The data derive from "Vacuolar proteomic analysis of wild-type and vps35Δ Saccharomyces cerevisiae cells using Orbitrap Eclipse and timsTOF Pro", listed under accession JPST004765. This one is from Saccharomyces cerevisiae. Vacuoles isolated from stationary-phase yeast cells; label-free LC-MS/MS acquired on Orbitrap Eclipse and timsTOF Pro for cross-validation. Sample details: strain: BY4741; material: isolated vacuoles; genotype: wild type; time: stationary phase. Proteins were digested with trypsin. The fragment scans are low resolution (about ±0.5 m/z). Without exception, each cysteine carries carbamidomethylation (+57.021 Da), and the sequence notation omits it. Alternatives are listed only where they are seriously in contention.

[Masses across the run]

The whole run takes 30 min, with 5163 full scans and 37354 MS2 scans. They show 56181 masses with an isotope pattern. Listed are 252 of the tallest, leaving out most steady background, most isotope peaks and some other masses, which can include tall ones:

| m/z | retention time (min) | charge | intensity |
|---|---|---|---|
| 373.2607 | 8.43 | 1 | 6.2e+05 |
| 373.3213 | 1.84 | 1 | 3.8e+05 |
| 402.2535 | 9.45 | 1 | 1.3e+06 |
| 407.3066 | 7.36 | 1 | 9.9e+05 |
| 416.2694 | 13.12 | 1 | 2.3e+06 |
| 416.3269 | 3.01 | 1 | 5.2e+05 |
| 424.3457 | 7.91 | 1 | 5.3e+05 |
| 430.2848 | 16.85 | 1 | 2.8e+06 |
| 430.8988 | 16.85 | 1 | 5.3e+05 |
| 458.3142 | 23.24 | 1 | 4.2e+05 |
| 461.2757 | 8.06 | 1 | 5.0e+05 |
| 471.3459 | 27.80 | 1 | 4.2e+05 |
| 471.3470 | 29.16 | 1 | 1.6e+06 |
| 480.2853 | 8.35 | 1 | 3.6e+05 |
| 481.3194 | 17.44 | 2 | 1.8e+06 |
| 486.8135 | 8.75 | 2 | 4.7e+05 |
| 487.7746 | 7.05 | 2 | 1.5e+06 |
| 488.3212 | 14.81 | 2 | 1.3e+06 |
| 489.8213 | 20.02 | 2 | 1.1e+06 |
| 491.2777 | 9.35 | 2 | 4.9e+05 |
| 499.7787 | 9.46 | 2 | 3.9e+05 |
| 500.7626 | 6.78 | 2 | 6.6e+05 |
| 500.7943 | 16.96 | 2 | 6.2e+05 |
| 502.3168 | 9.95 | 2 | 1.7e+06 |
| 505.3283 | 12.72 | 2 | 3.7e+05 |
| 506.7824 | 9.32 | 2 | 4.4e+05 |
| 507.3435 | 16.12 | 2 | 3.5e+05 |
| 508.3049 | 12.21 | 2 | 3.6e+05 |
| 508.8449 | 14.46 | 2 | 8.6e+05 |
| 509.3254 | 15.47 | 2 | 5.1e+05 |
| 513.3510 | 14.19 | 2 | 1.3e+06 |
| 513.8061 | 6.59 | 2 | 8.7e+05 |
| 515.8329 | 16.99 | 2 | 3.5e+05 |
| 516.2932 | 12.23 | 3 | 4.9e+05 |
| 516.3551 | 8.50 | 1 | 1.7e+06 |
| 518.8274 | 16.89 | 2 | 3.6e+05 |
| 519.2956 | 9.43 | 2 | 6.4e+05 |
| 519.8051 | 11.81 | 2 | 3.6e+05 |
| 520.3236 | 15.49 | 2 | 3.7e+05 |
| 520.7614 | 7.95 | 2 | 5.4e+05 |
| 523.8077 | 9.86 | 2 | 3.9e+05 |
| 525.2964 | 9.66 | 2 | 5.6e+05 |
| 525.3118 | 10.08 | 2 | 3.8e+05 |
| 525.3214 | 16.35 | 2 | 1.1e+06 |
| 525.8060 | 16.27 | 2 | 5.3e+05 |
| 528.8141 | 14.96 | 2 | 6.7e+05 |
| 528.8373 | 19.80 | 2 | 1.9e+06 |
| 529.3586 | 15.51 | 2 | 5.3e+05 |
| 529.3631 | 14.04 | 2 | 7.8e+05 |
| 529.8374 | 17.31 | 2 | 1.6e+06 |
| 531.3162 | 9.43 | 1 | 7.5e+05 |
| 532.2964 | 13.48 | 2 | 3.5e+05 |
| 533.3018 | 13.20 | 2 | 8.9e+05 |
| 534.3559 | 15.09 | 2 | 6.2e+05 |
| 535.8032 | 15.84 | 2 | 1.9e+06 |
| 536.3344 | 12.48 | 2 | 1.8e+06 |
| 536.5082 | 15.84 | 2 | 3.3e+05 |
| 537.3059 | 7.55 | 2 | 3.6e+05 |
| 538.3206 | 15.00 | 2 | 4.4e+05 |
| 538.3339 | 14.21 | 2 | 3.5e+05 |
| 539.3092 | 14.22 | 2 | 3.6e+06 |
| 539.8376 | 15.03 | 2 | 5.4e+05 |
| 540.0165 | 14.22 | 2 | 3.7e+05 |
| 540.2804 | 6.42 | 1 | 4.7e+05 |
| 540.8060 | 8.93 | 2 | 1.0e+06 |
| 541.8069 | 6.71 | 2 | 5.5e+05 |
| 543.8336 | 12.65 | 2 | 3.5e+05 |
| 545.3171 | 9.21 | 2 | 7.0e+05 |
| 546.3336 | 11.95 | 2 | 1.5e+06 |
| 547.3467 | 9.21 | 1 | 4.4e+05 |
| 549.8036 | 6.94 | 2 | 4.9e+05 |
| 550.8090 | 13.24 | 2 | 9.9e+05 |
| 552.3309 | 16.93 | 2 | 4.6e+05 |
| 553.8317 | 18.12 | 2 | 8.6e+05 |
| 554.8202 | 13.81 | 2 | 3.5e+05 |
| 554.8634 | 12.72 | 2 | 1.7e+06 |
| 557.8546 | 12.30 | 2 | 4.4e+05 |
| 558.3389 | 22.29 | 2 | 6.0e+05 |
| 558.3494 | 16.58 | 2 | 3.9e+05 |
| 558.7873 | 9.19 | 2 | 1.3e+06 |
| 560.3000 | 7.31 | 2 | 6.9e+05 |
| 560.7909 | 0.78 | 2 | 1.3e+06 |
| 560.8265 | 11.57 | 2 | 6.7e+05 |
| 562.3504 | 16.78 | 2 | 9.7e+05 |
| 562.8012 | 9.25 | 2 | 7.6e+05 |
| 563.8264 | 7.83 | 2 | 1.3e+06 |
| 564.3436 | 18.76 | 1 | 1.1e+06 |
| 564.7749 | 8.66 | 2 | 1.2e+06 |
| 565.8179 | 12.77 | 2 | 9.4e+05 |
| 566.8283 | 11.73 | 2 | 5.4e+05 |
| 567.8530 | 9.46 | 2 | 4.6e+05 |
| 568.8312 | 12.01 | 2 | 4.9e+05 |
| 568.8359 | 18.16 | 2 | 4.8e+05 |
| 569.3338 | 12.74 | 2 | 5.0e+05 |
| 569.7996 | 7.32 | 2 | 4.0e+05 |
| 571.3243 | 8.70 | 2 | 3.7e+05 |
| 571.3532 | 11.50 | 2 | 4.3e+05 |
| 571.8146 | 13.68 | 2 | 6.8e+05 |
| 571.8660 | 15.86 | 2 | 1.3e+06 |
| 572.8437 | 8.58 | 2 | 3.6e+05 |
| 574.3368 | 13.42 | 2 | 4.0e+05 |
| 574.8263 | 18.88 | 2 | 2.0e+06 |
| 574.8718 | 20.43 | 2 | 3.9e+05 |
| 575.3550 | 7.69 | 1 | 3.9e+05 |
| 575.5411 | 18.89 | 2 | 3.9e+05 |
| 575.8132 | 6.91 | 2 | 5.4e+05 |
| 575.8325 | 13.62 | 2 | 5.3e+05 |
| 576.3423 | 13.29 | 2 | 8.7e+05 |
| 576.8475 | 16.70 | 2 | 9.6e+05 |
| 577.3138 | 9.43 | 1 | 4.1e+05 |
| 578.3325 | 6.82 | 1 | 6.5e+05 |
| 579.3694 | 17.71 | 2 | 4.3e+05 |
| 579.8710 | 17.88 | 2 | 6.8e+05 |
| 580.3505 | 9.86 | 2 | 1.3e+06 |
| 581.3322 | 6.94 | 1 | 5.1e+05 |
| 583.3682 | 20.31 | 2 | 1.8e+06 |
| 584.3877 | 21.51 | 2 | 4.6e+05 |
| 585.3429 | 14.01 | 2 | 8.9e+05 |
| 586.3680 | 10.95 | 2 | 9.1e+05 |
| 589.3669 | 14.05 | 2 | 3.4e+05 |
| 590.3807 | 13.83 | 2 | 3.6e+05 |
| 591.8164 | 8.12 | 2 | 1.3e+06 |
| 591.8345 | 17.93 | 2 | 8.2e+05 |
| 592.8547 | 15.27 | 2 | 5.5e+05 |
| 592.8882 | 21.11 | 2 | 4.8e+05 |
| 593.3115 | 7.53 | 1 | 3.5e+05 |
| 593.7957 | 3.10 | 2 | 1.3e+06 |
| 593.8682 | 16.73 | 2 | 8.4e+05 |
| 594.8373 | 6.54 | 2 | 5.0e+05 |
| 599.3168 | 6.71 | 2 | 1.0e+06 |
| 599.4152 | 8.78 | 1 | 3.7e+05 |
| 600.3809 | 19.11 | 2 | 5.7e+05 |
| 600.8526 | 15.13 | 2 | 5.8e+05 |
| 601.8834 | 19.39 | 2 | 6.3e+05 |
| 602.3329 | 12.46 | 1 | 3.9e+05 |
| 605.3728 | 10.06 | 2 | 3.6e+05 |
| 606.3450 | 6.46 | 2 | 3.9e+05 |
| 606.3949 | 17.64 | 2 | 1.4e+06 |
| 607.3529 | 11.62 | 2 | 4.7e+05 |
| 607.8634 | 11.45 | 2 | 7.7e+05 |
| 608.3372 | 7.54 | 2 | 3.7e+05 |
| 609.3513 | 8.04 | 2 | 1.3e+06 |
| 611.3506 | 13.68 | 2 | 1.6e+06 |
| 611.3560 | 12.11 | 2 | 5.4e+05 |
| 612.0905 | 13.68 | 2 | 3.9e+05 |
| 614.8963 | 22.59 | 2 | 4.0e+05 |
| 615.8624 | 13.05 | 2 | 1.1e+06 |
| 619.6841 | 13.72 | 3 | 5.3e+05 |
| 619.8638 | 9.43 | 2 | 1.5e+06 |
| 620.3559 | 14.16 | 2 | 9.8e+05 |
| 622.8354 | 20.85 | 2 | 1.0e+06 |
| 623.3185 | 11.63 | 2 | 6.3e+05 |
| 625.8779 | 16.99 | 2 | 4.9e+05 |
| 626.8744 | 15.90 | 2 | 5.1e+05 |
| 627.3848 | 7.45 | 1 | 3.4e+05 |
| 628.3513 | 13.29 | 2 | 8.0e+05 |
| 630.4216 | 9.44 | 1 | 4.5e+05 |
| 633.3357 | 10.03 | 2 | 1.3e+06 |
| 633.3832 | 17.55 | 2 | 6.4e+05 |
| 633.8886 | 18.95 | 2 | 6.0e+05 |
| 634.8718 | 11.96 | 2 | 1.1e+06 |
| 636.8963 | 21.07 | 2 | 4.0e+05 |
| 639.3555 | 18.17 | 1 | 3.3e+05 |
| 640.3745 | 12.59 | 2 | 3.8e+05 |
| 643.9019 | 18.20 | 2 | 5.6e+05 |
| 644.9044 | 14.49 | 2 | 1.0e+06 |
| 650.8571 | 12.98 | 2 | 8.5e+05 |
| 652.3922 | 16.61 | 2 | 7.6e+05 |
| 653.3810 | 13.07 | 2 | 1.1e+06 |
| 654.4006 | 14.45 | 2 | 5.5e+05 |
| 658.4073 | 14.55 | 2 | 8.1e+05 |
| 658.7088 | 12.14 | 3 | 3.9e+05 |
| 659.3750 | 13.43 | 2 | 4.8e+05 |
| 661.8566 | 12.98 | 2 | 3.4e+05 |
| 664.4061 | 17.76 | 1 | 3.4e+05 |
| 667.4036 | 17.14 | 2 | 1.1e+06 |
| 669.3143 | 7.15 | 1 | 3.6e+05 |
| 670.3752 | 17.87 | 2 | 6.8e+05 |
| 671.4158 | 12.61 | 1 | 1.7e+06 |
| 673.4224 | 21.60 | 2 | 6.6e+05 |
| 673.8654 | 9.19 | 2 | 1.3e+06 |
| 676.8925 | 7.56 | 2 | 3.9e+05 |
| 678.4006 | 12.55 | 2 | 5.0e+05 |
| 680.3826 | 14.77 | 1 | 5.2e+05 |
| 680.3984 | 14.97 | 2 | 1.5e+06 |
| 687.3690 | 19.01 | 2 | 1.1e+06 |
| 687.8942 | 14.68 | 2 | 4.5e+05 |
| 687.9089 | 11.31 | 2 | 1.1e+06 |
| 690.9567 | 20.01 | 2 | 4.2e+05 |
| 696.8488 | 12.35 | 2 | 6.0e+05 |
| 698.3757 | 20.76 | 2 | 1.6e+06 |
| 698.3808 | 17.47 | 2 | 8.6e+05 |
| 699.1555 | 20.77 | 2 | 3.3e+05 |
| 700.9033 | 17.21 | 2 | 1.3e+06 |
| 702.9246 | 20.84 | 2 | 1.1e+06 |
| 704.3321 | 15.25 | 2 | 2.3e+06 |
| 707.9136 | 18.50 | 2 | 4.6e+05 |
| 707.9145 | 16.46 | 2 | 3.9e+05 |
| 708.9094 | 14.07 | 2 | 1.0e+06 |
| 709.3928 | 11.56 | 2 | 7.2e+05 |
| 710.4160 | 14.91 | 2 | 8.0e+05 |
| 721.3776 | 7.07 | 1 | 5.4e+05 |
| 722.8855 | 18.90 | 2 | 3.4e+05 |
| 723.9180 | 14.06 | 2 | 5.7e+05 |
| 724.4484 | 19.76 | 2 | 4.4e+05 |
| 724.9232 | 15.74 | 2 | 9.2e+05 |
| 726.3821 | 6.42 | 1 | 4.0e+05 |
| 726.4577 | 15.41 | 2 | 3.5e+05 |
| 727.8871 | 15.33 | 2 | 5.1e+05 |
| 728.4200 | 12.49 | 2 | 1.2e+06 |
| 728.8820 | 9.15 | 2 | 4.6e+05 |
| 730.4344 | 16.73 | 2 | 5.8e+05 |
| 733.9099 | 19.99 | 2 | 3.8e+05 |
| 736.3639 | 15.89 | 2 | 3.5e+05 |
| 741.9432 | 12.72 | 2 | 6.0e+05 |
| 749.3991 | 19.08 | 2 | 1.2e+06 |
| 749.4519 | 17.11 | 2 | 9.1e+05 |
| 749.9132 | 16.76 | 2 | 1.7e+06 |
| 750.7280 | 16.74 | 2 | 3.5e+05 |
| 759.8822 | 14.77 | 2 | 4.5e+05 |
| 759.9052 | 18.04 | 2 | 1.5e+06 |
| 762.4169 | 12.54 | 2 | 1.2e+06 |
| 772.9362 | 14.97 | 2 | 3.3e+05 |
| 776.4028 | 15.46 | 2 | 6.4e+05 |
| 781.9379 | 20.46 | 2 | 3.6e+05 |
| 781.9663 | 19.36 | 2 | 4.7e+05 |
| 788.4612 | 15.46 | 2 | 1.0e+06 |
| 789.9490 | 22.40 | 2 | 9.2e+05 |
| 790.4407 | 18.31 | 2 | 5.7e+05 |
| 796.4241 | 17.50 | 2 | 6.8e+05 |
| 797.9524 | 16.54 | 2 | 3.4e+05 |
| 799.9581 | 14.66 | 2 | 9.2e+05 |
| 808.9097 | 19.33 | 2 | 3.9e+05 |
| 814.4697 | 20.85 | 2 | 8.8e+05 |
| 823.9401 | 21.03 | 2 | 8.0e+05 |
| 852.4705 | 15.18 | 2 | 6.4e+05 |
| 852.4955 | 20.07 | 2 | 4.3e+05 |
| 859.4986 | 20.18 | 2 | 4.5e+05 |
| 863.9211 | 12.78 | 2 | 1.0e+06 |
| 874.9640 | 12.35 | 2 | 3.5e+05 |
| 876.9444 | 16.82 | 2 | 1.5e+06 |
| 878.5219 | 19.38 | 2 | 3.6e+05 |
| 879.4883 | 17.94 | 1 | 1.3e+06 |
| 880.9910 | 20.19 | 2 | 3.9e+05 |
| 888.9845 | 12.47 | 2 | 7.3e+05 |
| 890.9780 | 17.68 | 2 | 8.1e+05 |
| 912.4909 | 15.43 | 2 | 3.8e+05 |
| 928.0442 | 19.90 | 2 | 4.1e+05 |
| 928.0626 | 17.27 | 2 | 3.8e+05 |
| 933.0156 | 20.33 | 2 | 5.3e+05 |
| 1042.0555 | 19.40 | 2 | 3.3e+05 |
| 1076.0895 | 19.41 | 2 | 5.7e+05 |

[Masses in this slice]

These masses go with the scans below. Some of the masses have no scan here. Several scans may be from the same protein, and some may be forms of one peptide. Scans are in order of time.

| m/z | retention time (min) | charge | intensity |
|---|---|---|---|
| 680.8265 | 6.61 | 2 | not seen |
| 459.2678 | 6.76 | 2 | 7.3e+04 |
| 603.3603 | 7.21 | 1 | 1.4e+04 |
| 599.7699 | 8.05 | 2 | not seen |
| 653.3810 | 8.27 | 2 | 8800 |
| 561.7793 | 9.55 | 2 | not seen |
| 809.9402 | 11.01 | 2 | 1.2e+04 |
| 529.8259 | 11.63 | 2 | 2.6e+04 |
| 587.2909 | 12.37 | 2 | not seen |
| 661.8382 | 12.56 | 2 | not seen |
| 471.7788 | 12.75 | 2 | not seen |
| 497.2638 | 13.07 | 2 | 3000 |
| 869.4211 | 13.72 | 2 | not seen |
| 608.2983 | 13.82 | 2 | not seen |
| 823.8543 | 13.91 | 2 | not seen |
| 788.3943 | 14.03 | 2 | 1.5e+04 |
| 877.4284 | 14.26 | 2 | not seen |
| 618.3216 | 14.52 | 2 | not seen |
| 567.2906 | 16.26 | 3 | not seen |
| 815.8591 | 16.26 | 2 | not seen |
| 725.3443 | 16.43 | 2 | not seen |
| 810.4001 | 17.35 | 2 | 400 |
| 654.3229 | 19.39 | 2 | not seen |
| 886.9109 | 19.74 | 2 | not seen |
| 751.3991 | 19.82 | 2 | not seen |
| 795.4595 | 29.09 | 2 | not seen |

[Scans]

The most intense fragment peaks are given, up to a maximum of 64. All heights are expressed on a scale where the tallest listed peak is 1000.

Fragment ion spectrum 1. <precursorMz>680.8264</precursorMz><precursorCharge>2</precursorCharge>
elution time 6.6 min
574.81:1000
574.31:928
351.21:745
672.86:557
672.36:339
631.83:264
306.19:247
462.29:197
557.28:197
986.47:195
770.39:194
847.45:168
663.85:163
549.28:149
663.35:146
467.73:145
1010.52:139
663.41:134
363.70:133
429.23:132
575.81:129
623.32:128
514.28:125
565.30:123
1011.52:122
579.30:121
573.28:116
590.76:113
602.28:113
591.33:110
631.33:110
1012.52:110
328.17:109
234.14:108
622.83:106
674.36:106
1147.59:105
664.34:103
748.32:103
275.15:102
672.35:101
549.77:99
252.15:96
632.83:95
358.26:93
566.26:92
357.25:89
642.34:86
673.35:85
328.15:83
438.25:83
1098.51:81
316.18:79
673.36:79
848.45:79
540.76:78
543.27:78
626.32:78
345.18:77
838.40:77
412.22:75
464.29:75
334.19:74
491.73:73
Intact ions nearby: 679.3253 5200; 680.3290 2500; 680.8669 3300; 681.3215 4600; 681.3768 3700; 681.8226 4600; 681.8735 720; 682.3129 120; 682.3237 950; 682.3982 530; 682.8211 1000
Assignment: VNHYQQESEVK, confident, 99%
Fragment annotation:
- y9(2+), 574.31
- b3, 351.21
- y4, 462.29
- b8, 986.47
- b6, 770.39
- y7, 847.45
- y8, 1010.52
- b4, 514.28
- y5-H2O, 573.28
- y5, 591.33
- y10(2+), 631.33
- y9, 1147.59
- y3-NH3, 358.26
- y3-H2O, 357.25
- b5, 642.34
- b9-NH3, 1098.51
- y7+i, 848.45
- b3-NH3, 334.19

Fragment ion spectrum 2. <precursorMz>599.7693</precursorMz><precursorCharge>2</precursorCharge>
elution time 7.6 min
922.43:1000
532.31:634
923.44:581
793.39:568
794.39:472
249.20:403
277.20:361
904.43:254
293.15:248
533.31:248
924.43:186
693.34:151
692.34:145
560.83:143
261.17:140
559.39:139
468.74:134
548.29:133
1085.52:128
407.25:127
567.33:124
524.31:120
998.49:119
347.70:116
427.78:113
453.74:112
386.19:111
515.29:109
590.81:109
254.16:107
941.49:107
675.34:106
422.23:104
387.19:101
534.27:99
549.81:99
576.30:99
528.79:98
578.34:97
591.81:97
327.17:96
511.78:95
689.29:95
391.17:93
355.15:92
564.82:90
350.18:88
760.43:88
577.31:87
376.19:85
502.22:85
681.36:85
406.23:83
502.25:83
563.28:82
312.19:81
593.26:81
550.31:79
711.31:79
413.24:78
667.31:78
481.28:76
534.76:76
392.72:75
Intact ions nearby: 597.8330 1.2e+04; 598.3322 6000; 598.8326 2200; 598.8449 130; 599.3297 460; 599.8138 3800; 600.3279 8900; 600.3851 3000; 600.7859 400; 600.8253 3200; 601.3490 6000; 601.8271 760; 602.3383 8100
Assignment: LYETCPSSNK, probable, 90%
Fragment annotation:
- y8, 922.43
- y5, 532.31
- y8+i, 923.44
- y7, 793.39
- a2, 249.20
- b2, 277.20
- y8-H2O, 904.43
- y5+i, 533.31
- y6, 692.34
- y2, 261.17
- y9, 1085.52
- y5-NH3, 515.29
- prec-H2O(2+), 590.81
- y6-NH3, 675.34
- b3, 406.23
- b5, 667.31

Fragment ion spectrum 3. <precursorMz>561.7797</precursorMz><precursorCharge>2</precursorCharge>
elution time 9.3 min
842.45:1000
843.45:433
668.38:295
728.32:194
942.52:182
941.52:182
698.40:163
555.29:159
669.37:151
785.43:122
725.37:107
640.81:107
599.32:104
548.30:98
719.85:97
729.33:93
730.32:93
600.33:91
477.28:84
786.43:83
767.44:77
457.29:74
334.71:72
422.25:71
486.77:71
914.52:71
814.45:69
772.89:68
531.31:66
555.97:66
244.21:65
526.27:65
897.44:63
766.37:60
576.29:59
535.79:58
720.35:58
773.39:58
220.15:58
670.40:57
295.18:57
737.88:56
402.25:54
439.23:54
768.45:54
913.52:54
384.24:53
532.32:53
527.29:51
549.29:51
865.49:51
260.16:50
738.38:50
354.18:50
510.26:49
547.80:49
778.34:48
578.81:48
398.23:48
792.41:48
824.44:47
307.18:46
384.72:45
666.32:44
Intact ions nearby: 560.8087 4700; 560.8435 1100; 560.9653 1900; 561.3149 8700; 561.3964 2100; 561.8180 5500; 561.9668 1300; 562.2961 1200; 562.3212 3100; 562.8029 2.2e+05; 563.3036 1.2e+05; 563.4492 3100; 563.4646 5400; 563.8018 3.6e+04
Assignment: ARQENVSGVY, confident, 99%
Fragment annotation:
- b8, 842.45
- b8+i, 843.45
- b9, 941.52
- b6, 698.40
- b7, 785.43
- b5, 599.32
- a4, 457.29
- a8, 814.45
- y9(2+), 526.27
- a9, 913.52
- b8-H2O, 824.44

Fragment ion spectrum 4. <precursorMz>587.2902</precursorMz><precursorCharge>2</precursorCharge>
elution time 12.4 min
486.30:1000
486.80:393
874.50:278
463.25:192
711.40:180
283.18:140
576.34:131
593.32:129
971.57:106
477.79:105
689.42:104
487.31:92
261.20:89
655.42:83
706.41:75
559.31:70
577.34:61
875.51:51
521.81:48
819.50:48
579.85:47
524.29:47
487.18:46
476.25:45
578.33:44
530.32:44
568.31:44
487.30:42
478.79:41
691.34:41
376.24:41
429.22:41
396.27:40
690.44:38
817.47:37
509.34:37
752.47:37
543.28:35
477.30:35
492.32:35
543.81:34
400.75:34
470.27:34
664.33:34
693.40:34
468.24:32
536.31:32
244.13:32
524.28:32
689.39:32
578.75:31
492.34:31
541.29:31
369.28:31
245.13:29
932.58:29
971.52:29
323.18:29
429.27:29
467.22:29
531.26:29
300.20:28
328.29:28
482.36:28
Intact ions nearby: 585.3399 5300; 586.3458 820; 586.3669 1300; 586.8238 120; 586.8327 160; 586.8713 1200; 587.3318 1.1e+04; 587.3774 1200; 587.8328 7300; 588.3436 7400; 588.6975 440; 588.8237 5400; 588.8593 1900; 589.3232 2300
Assignment: DSPGQLLSDNK, confident, 99%
Fragment annotation:
- y9(2+), 486.30
- y8, 874.50
- y4, 463.25
- b7, 711.40
- y5, 576.34
- y9, 971.57
- y6, 689.42
- y2, 261.20
- y5-NH3, 559.31
- y5+i, 577.34
- y8+i, 875.51
- y3, 376.24
- y6+i, 690.44
- y7, 817.47
- b7-H2O, 693.40
- b5-NH3, 468.24
- y2-NH3, 244.13
- b5-H2O, 467.22
- b3, 300.20

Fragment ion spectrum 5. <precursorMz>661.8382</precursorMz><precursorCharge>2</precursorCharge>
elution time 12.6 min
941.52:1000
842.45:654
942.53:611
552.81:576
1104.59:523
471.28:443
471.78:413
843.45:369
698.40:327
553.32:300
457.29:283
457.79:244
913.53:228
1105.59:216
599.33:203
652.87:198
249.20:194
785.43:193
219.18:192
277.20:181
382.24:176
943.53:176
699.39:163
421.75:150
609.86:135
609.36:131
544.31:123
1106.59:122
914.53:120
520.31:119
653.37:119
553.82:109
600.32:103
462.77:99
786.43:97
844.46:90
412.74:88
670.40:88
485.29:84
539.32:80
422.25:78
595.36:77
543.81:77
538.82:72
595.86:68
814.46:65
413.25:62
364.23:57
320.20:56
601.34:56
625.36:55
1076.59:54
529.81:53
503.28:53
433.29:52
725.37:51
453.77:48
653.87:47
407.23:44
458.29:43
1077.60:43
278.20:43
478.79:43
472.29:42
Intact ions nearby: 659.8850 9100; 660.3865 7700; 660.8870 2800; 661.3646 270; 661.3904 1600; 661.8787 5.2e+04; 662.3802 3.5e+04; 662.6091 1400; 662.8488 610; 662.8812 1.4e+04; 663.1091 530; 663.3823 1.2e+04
Relative to scan 3, the neutral mass is about 200.12 Da heavier. Recurring here: scan 3's b5, b6, b7, b8 and b9.
Assignment: ARQENVSGVYLS, confident, 99%
Fragment annotation:
- b9, 941.52
- b8, 842.45
- b9+i, 942.53
- b10(2+), 552.81
- b10, 1104.59
- b9(2+), 471.28
- b8+i, 843.45
- b6, 698.40
- a4, 457.29
- a9, 913.53
- b10+i, 1105.59
- b5, 599.33
- prec-H2O(2+), 652.87
- b7, 785.43
- y2, 219.18
- y3, 382.24
- b6+i, 699.39
- b8(2+), 421.75
- b11(2+), 609.36
- y5-H2O, 520.31
- b5+i, 600.32
- b7+i, 786.43
- a6, 670.40
- b4, 485.29
- a8, 814.46
- y3-H2O, 364.23
- y6, 625.36
- a10, 1076.59

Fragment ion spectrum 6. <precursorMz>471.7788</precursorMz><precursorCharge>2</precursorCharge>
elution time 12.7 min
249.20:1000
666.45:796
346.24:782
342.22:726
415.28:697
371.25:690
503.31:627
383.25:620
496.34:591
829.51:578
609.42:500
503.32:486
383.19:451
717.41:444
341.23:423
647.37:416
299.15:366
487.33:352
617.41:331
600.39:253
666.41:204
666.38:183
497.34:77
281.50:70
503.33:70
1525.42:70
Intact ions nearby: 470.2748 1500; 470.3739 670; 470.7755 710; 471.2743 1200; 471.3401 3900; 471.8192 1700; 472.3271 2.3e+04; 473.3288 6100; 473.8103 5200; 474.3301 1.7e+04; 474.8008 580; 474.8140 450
Assignment: LYGLIHAR, confident, 99%
Fragment annotation:
- a2, 249.20
- y6, 666.45
- y7(2+), 415.28
- y3, 383.25
- y4, 496.34
- y7, 829.51
- y5, 609.42
- y4+i, 497.34

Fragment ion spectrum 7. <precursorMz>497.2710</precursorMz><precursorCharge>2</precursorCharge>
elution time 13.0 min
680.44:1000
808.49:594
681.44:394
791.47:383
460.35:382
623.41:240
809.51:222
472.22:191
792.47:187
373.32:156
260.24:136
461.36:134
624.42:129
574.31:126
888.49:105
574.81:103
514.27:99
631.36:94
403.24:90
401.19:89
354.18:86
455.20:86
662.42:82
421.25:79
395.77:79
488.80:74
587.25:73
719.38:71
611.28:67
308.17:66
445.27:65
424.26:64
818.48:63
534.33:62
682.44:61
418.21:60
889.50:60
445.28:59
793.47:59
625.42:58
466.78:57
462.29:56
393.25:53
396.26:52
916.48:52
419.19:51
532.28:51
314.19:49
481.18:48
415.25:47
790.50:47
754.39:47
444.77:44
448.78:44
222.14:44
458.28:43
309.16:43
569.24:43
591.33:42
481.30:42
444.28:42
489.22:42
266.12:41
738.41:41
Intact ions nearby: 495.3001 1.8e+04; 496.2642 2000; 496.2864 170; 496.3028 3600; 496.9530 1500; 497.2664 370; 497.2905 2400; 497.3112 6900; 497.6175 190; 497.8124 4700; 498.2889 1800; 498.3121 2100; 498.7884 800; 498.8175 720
Assignment: ANQGYSLLK, confident, 99%
Fragment annotation:
- y6, 680.44
- y7, 808.49
- y6+i, 681.44
- y7-NH3, 791.47
- y4, 460.35
- y5, 623.41
- y7+i, 809.51
- y7-NH3+i, 792.47
- y3, 373.32
- y2, 260.24
- y4+i, 461.36
- y5+i, 624.42
- b4-NH3, 354.18
- y6-H2O, 662.42
- b5, 534.33
- b3, 314.19
- y7-H2O, 790.50

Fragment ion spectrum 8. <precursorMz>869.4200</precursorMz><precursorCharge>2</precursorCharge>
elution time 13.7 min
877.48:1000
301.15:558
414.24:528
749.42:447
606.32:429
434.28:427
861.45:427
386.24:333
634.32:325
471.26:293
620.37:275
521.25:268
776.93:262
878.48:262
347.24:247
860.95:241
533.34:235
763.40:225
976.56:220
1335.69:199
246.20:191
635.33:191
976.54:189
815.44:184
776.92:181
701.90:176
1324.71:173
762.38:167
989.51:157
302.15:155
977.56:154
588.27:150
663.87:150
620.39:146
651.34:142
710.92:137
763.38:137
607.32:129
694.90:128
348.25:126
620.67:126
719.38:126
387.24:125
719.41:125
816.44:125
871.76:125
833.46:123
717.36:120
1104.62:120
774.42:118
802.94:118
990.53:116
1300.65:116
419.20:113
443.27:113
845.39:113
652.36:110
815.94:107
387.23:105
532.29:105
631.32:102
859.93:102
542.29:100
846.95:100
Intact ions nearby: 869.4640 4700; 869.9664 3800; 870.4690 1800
Assignment: GENIGYQVQESVSTAR, confident, 99%
Fragment annotation:
- y8, 877.48
- b3, 301.15
- b4, 414.24
- y7, 749.42
- a6, 606.32
- y4, 434.28
- b8, 861.45
- a4, 386.24
- b6, 634.32
- b5, 471.26
- y6, 620.37
- y8+i, 878.48
- y3, 347.24
- y5, 533.34
- y9, 976.56
- y2, 246.20
- y12, 1324.71
- b7, 762.38
- b9, 989.51
- y9+i, 977.56
- y13(2+), 719.38
- a8, 833.46
- y10, 1104.62
- b9+i, 990.53
- a5, 443.27

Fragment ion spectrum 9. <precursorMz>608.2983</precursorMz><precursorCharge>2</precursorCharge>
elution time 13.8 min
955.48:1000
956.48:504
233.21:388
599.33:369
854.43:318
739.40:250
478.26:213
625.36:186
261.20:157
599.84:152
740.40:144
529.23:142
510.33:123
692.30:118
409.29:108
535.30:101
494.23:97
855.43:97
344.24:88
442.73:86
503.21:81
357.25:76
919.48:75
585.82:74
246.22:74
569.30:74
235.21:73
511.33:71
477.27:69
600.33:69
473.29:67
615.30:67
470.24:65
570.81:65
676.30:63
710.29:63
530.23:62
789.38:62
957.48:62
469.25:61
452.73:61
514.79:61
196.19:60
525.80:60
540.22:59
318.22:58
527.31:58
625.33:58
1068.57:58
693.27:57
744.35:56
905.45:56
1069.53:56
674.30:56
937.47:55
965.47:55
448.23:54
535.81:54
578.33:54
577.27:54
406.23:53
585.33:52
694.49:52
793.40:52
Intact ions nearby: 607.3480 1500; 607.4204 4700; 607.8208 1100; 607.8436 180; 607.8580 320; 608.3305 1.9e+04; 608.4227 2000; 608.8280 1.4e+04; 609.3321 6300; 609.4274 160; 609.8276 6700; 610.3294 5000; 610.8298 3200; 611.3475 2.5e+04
Assignment: FLTDNDTYVK, confident, 99%
Fragment annotation:
- y8, 955.48
- y8+i, 956.48
- a2, 233.21
- prec-H2O(2+), 599.33
- y7, 854.43
- y6, 739.40
- y8(2+), 478.26
- y5, 625.36
- b2, 261.20
- y6+i, 740.40
- y4, 510.33
- y3, 409.29
- y7+i, 855.43
- b3-H2O, 344.24
- y2, 246.22
- b4, 477.27
- b7-H2O, 789.38
- y9, 1068.57
- b9, 1069.53
- y8-H2O, 937.47

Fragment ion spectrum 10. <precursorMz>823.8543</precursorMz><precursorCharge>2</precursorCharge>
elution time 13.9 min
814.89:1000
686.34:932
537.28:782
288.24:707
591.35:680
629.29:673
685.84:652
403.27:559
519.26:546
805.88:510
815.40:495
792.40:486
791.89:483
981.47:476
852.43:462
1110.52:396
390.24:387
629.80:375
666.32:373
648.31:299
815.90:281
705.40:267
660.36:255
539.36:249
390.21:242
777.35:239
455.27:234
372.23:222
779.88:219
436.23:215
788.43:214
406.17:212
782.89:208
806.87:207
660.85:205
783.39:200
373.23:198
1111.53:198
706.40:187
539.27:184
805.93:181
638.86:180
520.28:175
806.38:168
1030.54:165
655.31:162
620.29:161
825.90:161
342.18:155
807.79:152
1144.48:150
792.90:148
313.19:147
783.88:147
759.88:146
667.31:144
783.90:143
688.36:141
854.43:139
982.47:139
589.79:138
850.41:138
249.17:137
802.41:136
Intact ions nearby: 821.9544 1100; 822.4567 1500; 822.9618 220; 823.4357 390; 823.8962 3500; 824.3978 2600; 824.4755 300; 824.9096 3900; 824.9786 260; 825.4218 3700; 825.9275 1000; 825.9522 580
Assignment: EFLM(ox)EEM(ox)NSTDLR, confident, 99%
Fragment annotation:
- prec-H2O(2+), 814.89
- b4, 537.28
- y2, 288.24
- y5, 591.35
- y10(2+), 629.29
- y11(2+), 685.84
- y3, 403.27
- b4-H2O, 519.26
- y8, 981.47
- y7, 852.43
- y9, 1110.52
- b3, 390.24
- b5, 666.32
- b5-H2O, 648.31
- y6, 705.40
- b6-H2O, 777.35
- b3-H2O, 372.23
- y9+i, 1111.53
- b4-H2O+i, 520.28
- b5+i, 667.31
- y6-NH3, 688.36
- y8+i, 982.47
- a2, 249.17

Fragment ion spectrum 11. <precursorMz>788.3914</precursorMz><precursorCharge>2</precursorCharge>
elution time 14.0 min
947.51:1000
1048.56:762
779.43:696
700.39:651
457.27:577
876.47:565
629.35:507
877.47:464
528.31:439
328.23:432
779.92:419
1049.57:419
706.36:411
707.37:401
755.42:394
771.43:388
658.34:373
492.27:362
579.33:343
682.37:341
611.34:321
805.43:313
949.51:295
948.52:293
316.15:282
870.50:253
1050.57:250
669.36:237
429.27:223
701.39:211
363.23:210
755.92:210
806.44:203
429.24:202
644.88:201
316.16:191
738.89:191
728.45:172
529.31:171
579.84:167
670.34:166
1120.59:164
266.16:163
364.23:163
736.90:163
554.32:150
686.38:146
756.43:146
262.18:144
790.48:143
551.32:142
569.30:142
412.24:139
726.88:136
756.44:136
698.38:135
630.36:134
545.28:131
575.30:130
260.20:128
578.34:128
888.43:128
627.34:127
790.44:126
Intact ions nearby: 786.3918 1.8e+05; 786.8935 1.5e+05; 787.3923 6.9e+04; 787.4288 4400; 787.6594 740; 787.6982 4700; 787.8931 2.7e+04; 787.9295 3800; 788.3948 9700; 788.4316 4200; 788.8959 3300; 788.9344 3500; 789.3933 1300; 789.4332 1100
Assignment: VLDEATAAVDVETDK, confident, 99%
Fragment annotation:
- y9, 947.51
- y10, 1048.56
- prec-H2O(2+), 779.43
- b7, 700.39
- b4, 457.27
- y8, 876.47
- b6, 629.35
- b5, 528.31
- b3, 328.23
- y10+i, 1049.57
- y6, 706.36
- b8, 771.43
- y4, 492.27
- y13(2+) or b7-H2O, 682.37
- b6-H2O, 611.34
- y7, 805.43
- y9+i, 948.52
- b9, 870.50
- a4, 429.27
- b7+i, 701.39
- y3, 363.23
- y7+i, 806.44
- y14(2+), 738.89
- b5+i, 529.31
- y2, 262.18
- b6+i, 630.36

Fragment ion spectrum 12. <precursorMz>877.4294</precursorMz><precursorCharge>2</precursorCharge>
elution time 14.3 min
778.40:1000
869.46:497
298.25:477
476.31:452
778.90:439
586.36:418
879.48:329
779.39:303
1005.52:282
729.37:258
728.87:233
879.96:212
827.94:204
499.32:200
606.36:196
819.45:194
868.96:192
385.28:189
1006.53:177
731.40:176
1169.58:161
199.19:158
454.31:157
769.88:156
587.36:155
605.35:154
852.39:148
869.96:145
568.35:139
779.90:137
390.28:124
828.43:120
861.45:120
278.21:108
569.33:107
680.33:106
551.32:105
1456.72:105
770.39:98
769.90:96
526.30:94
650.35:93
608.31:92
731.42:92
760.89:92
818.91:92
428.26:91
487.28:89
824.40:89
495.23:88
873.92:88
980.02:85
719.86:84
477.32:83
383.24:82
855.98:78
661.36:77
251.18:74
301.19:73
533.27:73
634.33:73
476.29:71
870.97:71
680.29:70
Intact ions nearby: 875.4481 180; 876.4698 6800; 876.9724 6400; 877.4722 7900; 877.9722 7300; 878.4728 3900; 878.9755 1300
Assignment: VVVSNSYEGDVESIEK, confident, 99%
Fragment annotation:
- y14(2+), 778.40
- b3, 298.25
- y4, 476.31
- b6, 586.36
- y9, 1005.52
- y13(2+), 728.87
- y15(2+), 827.94
- b5, 499.32
- y7, 819.45
- b4, 385.28
- y9+i, 1006.53
- b7-H2O, 731.40
- b2, 199.19
- y5, 605.35
- b6-H2O, 568.35
- b8-NH3, 861.45
- y13, 1456.72
- y4+i, 477.32

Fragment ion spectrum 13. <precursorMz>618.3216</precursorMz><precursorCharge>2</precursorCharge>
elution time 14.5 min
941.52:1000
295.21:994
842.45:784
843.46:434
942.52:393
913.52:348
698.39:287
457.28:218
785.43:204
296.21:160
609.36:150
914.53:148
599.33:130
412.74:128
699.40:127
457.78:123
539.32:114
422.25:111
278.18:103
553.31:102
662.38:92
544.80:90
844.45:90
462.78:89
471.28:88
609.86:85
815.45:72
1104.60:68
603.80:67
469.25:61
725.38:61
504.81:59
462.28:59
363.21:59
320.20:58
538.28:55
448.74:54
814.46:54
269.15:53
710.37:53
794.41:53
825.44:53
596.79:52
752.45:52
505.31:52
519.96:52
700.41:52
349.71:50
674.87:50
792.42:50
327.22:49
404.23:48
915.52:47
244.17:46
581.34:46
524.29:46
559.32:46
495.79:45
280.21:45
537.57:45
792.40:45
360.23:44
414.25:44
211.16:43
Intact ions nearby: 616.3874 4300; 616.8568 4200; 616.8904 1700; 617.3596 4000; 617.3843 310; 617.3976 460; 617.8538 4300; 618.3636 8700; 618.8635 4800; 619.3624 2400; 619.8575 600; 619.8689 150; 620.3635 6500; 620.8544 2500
Against scan 5, the neutral mass is about 87.03 Da lighter. Shared peaks include that scan's b5, b6, b7, b8, b9, b9(2+) and b10. Shifted by that mass: that scan's y3 to 295.21 (y2 here), y6 to 538.28 (y5 here).
Assignment: ARQENVSGVYL, confident, 99%
Fragment annotation:
- b9, 941.52
- y2, 295.21
- b8, 842.45
- b8+i, 843.46
- b9+i, 942.52
- a9, 913.52
- b6, 698.39
- a4, 457.28
- b7, 785.43
- prec-H2O(2+), 609.36
- b5, 599.33
- b6+i, 699.40
- y2-NH3, 278.18
- b9(2+), 471.28
- b10, 1104.60
- y5, 538.28
- a8, 814.46
- b8-NH3, 825.44
- b5-H2O, 581.34
- b2-NH3, 211.16

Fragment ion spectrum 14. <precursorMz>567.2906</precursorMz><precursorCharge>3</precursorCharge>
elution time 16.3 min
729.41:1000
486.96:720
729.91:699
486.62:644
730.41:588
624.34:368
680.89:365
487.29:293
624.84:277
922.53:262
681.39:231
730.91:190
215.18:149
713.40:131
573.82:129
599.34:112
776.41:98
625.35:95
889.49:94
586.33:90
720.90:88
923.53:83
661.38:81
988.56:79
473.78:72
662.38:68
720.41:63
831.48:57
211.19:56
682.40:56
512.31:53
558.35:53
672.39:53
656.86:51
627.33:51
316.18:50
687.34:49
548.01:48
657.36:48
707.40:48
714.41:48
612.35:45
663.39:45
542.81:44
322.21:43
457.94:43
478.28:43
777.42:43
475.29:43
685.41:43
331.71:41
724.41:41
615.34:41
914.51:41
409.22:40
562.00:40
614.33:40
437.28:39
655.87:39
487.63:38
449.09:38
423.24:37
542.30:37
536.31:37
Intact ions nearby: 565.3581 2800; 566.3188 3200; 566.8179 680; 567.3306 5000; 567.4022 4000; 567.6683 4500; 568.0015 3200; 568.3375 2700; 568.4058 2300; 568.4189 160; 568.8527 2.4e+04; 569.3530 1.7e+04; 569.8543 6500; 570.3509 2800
Assignment: EIPLTAEDRNWIDK, confident, 99%
Fragment annotation:
- y12(2+), 729.41
- y12(3+), 486.96
- y10(2+), 624.34
- y11(2+), 680.89
- a2, 215.18
- y9(2+), 573.82
- y7(2+), 473.78
- y6, 831.48
- y5-H2O, 657.36
- b3-H2O, 322.21
- b5-H2O, 536.31

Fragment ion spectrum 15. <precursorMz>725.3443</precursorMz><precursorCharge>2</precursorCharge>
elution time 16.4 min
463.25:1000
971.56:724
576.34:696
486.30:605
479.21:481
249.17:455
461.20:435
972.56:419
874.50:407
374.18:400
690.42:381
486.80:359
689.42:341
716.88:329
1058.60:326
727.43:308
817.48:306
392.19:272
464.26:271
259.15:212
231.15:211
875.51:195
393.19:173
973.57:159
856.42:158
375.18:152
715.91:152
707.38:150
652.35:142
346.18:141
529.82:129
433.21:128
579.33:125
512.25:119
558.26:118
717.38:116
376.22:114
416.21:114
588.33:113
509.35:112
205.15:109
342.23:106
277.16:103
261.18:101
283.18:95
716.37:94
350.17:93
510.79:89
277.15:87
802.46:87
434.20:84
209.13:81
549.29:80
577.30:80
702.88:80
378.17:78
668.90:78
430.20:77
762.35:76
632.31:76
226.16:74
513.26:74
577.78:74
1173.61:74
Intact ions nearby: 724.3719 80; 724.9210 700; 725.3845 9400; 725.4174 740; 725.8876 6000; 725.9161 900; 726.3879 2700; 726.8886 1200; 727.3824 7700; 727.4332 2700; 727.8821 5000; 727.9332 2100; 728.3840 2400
Compared with scan 4, this peptide measures about 276.11 Da heavier. Recurring here: scan 4's y3, y4, y5, y6, y7, y8, y9 and y9(2+).
Assignment: EFDSPGQLLSDNK, confident, 99%
Fragment annotation:
- y4, 463.25
- y9, 971.56
- y5, 576.34
- y9(2+), 486.30
- b4, 479.21
- a2, 249.17
- b4-H2O, 461.20
- y9+i, 972.56
- y8, 874.50
- b3-H2O, 374.18
- y6, 689.42
- y10, 1058.60
- y7, 817.48
- b3, 392.19
- y4+i, 464.26
- b2-H2O, 259.15
- y8+i, 875.51
- b8-H2O, 856.42
- y10(2+), 529.82
- b5-H2O, 558.26
- y3, 376.22
- b2, 277.16
- y2, 261.18
- prec-H2O(2+), 716.37
- y5+i, 577.30
- y11, 1173.61

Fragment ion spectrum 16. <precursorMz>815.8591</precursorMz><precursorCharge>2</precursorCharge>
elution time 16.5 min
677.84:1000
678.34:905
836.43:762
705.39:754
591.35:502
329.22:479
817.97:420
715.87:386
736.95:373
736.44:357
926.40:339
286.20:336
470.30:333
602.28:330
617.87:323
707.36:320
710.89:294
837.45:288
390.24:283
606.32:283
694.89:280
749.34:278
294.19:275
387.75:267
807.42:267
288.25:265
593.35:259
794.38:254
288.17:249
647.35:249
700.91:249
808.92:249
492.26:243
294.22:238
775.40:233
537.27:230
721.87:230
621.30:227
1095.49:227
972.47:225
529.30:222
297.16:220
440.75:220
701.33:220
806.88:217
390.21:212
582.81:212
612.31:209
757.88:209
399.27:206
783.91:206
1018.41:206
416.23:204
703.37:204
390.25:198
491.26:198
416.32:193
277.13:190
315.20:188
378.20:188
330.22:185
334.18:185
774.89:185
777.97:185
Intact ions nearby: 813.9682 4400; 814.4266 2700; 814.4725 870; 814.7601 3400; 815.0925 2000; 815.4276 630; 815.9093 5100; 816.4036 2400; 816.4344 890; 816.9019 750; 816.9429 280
Compared with scan 10, the neutral mass is about 15.99 Da lighter. Recurring here: scan 10's b3, b4, y2, y5 and y6. Shifted by that mass, divided by the ion's charge: that scan's y7 to 836.43, y10(2+) to 621.30, y11(2+) to 677.84.
Assignment: EFLM(ox)EEMNSTDLR, confident, 98%
Fragment annotation:
- y11(2+), 677.84
- y7, 836.43
- y6, 705.39
- y5, 591.35
- b7, 926.40
- y7+i, 837.45
- b3, 390.24
- y2, 288.25
- b4, 537.27
- y10(2+), 621.30
- prec-H2O(2+), 806.88
- b2, 277.13

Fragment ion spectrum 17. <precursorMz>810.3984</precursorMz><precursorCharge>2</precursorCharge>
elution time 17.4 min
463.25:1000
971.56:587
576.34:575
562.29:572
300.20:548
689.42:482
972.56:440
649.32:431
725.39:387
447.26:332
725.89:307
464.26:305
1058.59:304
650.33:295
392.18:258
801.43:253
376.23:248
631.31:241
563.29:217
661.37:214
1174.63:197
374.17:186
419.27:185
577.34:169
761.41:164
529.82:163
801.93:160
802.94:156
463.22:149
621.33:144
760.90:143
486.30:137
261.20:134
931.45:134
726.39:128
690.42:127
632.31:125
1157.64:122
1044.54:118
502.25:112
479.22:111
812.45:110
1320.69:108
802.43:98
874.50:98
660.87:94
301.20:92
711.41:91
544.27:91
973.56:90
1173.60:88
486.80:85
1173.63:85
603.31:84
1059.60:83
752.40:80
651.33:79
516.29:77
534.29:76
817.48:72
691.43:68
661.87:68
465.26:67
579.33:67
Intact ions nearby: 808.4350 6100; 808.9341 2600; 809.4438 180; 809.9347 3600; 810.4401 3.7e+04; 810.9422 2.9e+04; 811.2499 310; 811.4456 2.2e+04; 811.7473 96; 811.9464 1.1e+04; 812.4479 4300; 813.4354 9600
Relative to scan 15, the neutral mass is about 170.11 Da heavier. Shared peaks include scan 15's y6, y7, y8, y9, y9(2+), y10, y10(2+) and y11. Moved by the same mass: that scan's b2 to 447.26 (b4 here), b3 to 562.29 (b5 here), b4 to 649.32 (b6 here).
Assignment: VAEFDSPGQLLSDNK, confident, 99%
Fragment annotation:
- y4, 463.25
- y9, 971.56
- y5, 576.34
- b5, 562.29
- b3, 300.20
- y6, 689.42
- y9+i, 972.56
- b6, 649.32
- y13(2+), 725.39
- b4, 447.26
- y4+i, 464.26
- y10, 1058.59
- prec-H2O(2+), 801.43
- y3, 376.23
- b6-H2O, 631.31
- b5+i, 563.29
- a4, 419.27
- y5+i, 577.34
- y10(2+), 529.82
- a6, 621.33
- y14(2+), 760.90
- y9(2+), 486.30
- y2, 261.20
- b9, 931.45
- y6+i, 690.42
- b6-H2O+i, 632.31
- b11, 1157.64
- b10, 1044.54
- y12, 1320.69
- y8, 874.50
- y12(2+), 660.87
- b5-H2O, 544.27
- y11, 1173.60
- y10+i, 1059.60
- a5, 534.29
- y7, 817.48

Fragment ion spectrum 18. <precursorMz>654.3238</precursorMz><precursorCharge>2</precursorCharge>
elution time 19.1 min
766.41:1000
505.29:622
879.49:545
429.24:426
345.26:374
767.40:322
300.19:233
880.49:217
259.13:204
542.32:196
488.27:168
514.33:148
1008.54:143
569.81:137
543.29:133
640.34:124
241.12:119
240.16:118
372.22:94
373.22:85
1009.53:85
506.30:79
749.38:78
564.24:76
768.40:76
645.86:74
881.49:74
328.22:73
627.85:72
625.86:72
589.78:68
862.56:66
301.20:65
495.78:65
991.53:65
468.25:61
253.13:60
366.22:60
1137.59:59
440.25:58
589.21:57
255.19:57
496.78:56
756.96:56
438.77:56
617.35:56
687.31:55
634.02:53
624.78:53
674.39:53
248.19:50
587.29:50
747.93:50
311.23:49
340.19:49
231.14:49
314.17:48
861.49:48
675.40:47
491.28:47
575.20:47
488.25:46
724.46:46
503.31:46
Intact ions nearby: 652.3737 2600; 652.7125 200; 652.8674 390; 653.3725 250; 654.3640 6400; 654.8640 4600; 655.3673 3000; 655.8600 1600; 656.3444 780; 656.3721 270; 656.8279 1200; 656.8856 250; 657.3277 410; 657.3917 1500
Assignment: GLEELNFCGIR, confident, 99%
Fragment annotation:
- y6, 766.41
- y4, 505.29
- y7, 879.49
- b4, 429.24
- y3, 345.26
- y6+i, 767.40
- b3, 300.19
- y7+i, 880.49
- b5, 542.32
- y4-NH3, 488.27
- a5, 514.33
- y8, 1008.54
- y8+i, 1009.53
- y4+i, 506.30
- y6-NH3, 749.38
- y3-NH3, 328.22
- y10(2+), 625.86
- y7-NH3, 862.56
- y8-NH3, 991.53
- y9, 1137.59
- y7(2+), 440.25
- y7-H2O, 861.49

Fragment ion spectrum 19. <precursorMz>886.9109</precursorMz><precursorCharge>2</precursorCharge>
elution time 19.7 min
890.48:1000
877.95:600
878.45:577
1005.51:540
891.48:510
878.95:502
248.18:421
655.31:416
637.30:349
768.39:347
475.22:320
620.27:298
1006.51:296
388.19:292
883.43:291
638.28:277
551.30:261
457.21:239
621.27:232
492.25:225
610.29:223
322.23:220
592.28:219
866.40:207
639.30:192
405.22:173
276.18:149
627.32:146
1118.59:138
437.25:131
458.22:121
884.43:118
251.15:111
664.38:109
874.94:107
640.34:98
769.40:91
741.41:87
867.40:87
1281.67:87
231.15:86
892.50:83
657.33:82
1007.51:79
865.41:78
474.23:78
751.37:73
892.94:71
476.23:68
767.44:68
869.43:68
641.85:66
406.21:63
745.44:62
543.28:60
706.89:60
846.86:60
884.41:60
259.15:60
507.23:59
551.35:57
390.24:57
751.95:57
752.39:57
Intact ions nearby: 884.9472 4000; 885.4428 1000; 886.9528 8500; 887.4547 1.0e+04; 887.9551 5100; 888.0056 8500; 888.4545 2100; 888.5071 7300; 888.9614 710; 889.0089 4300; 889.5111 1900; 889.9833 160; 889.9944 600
Assignment: QFESYIDPEINDFR, confident, 99%
Fragment annotation:
- y7, 890.48
- prec-H2O(2+), 877.95
- y8, 1005.51
- y7+i, 891.48
- a2, 248.18
- b5, 655.31
- b5-H2O, 637.30
- b6, 768.39
- b4-NH3, 475.22
- y8+i, 1006.51
- b3-NH3, 388.19
- b7, 883.43
- y4, 551.30
- b4, 492.25
- y2, 322.23
- b7-NH3, 866.40
- b3, 405.22
- b2, 276.18
- a5, 627.32
- y9, 1118.59
- y3, 437.25
- y5, 664.38
- b6+i, 769.40
- b7-NH3+i, 867.40
- y10, 1281.67
- b7-H2O, 865.41
- b4-H2O, 474.23
- b6-NH3, 751.37
- b4-NH3+i, 476.23
- b3+i, 406.21
- b7+i, 884.41
- b2-NH3, 259.15

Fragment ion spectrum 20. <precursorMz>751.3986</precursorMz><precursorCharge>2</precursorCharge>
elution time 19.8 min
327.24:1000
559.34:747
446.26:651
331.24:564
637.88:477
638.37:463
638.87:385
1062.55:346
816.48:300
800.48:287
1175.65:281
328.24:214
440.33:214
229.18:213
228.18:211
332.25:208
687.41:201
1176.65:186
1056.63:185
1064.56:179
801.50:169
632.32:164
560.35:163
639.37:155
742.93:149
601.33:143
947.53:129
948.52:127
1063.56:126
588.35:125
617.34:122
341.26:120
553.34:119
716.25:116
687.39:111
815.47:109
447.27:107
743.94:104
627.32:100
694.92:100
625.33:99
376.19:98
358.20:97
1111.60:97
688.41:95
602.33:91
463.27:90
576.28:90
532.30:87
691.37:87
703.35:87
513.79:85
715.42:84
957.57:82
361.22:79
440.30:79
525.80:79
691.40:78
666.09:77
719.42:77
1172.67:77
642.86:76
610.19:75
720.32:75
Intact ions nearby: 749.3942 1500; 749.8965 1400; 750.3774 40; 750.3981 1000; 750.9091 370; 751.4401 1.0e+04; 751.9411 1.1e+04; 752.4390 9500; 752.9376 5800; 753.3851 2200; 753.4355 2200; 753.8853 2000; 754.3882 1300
Assignment: NLVLDM(ox)IQLDPSK, confident, 99%
Fragment annotation:
- b3, 327.24
- y5, 559.34
- y4, 446.26
- y3, 331.24
- y11(2+), 637.88
- y9, 1062.55
- y7, 800.48
- y10, 1175.65
- b4, 440.33
- b2, 228.18
- y6, 687.41
- y10+i, 1176.65
- b9, 1056.63
- y7+i, 801.50
- y5+i, 560.35
- y8, 947.53
- y9+i, 1063.56
- y10(2+), 588.35
- b7, 815.47
- y4+i, 447.27
- y6+i, 688.41

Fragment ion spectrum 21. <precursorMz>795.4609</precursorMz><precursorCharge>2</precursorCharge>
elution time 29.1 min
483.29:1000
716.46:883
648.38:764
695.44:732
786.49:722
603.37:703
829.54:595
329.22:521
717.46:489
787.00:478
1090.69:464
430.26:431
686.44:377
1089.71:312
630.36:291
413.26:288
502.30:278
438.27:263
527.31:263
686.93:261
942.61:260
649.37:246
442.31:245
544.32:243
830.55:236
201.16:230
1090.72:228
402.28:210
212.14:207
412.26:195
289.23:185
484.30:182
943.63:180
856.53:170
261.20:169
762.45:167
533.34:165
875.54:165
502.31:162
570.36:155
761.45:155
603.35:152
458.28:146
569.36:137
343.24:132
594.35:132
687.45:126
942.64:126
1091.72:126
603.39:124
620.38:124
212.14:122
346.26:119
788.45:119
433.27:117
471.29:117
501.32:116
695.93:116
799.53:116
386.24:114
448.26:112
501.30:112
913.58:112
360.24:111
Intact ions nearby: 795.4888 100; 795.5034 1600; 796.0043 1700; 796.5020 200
Assignment: SLQTAFIILDEVIK, confident, 99%
Fragment annotation:
- b5-H2O, 483.29
- y6, 716.46
- b6, 648.38
- y12(2+), 695.44
- prec-H2O(2+), 786.49
- y5, 603.37
- y7, 829.54
- b3, 329.22
- y6+i, 717.46
- b4, 430.26
- y9, 1089.71
- b6-H2O, 630.36
- b4-NH3, 413.26
- y8, 942.61
- b6+i, 649.37
- y7+i, 830.55
- b2, 201.16
- a4, 402.28
- b4-H2O, 412.26
- b8-H2O, 856.53
- b7, 761.45
- a6, 620.38
- y4-NH3, 471.29
- b5, 501.32

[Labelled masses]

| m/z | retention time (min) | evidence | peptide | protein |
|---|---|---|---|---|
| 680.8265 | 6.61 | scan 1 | VNHYQQESEVK | VPS15 |
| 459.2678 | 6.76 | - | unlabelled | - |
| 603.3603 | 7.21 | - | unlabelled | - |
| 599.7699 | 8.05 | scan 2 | LYETCPSSNK | YNL320W |
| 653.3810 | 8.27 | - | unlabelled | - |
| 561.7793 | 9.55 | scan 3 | ARQENVSGVY | VMA8 |
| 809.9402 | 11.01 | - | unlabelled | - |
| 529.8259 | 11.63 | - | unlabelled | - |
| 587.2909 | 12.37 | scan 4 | DSPGQLLSDNK | YCF1 |
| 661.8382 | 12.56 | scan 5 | ARQENVSGVYLS | VMA8 |
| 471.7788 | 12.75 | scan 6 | LYGLIHAR | CKB1 (or a close relative) |
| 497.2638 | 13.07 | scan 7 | ANQGYSLLK | VMA8 |
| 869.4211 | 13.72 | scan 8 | GENIGYQVQESVSTAR | VMA8 |
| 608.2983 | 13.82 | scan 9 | FLTDNDTYVK | VPS15 |
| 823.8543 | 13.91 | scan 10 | EFLM(ox)EEM(ox)NSTDLR | VPS15 |
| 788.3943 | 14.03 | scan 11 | VLDEATAAVDVETDK | YCF1 |
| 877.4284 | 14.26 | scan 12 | VVVSNSYEGDVESIEK | VPS15 |
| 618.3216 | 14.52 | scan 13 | ARQENVSGVYL | VMA8 |
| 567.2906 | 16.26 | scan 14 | EIPLTAEDRNWIDK | VPS15 |
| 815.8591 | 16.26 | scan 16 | EFLM(ox)EEMNSTDLR | VPS15 |
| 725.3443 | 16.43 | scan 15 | EFDSPGQLLSDNK | YCF1 |
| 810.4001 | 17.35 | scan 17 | VAEFDSPGQLLSDNK | YCF1 |
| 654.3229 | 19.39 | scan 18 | GLEELNFCGIR | VPS15 |
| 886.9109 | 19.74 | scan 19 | QFESYIDPEINDFR | VMA8 |
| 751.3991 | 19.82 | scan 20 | NLVLDM(ox)IQLDPSK | VPS15 |
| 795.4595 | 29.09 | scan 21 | SLQTAFIILDEVIK | VMA8 |

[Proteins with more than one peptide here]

- Scans 1, 9, 10, 12, 14, 16, 18 and 20: 7 peptides of Serine/threonine-protein kinase VPS15 (VPS15, P22219). These scans cover residues 259-284, 588-597, 843-856, 1020-1035, 1157-1167 and 1334-1344 of its 1454 residues.
- Scans 3, 5, 7, 8, 13, 19 and 21: 7 peptides of V-type proton ATPase subunit D (VMA8, P32610). These scans cover residues 25-33, 76-91, 96-121 and 151-164 of its 256 residues.
- Scans 4, 11, 15 and 17: 4 peptides of Metal resistance protein YCF1 (YCF1, P39109). These scans cover residues 1432-1446 and 1485-1499 of its 1515 residues.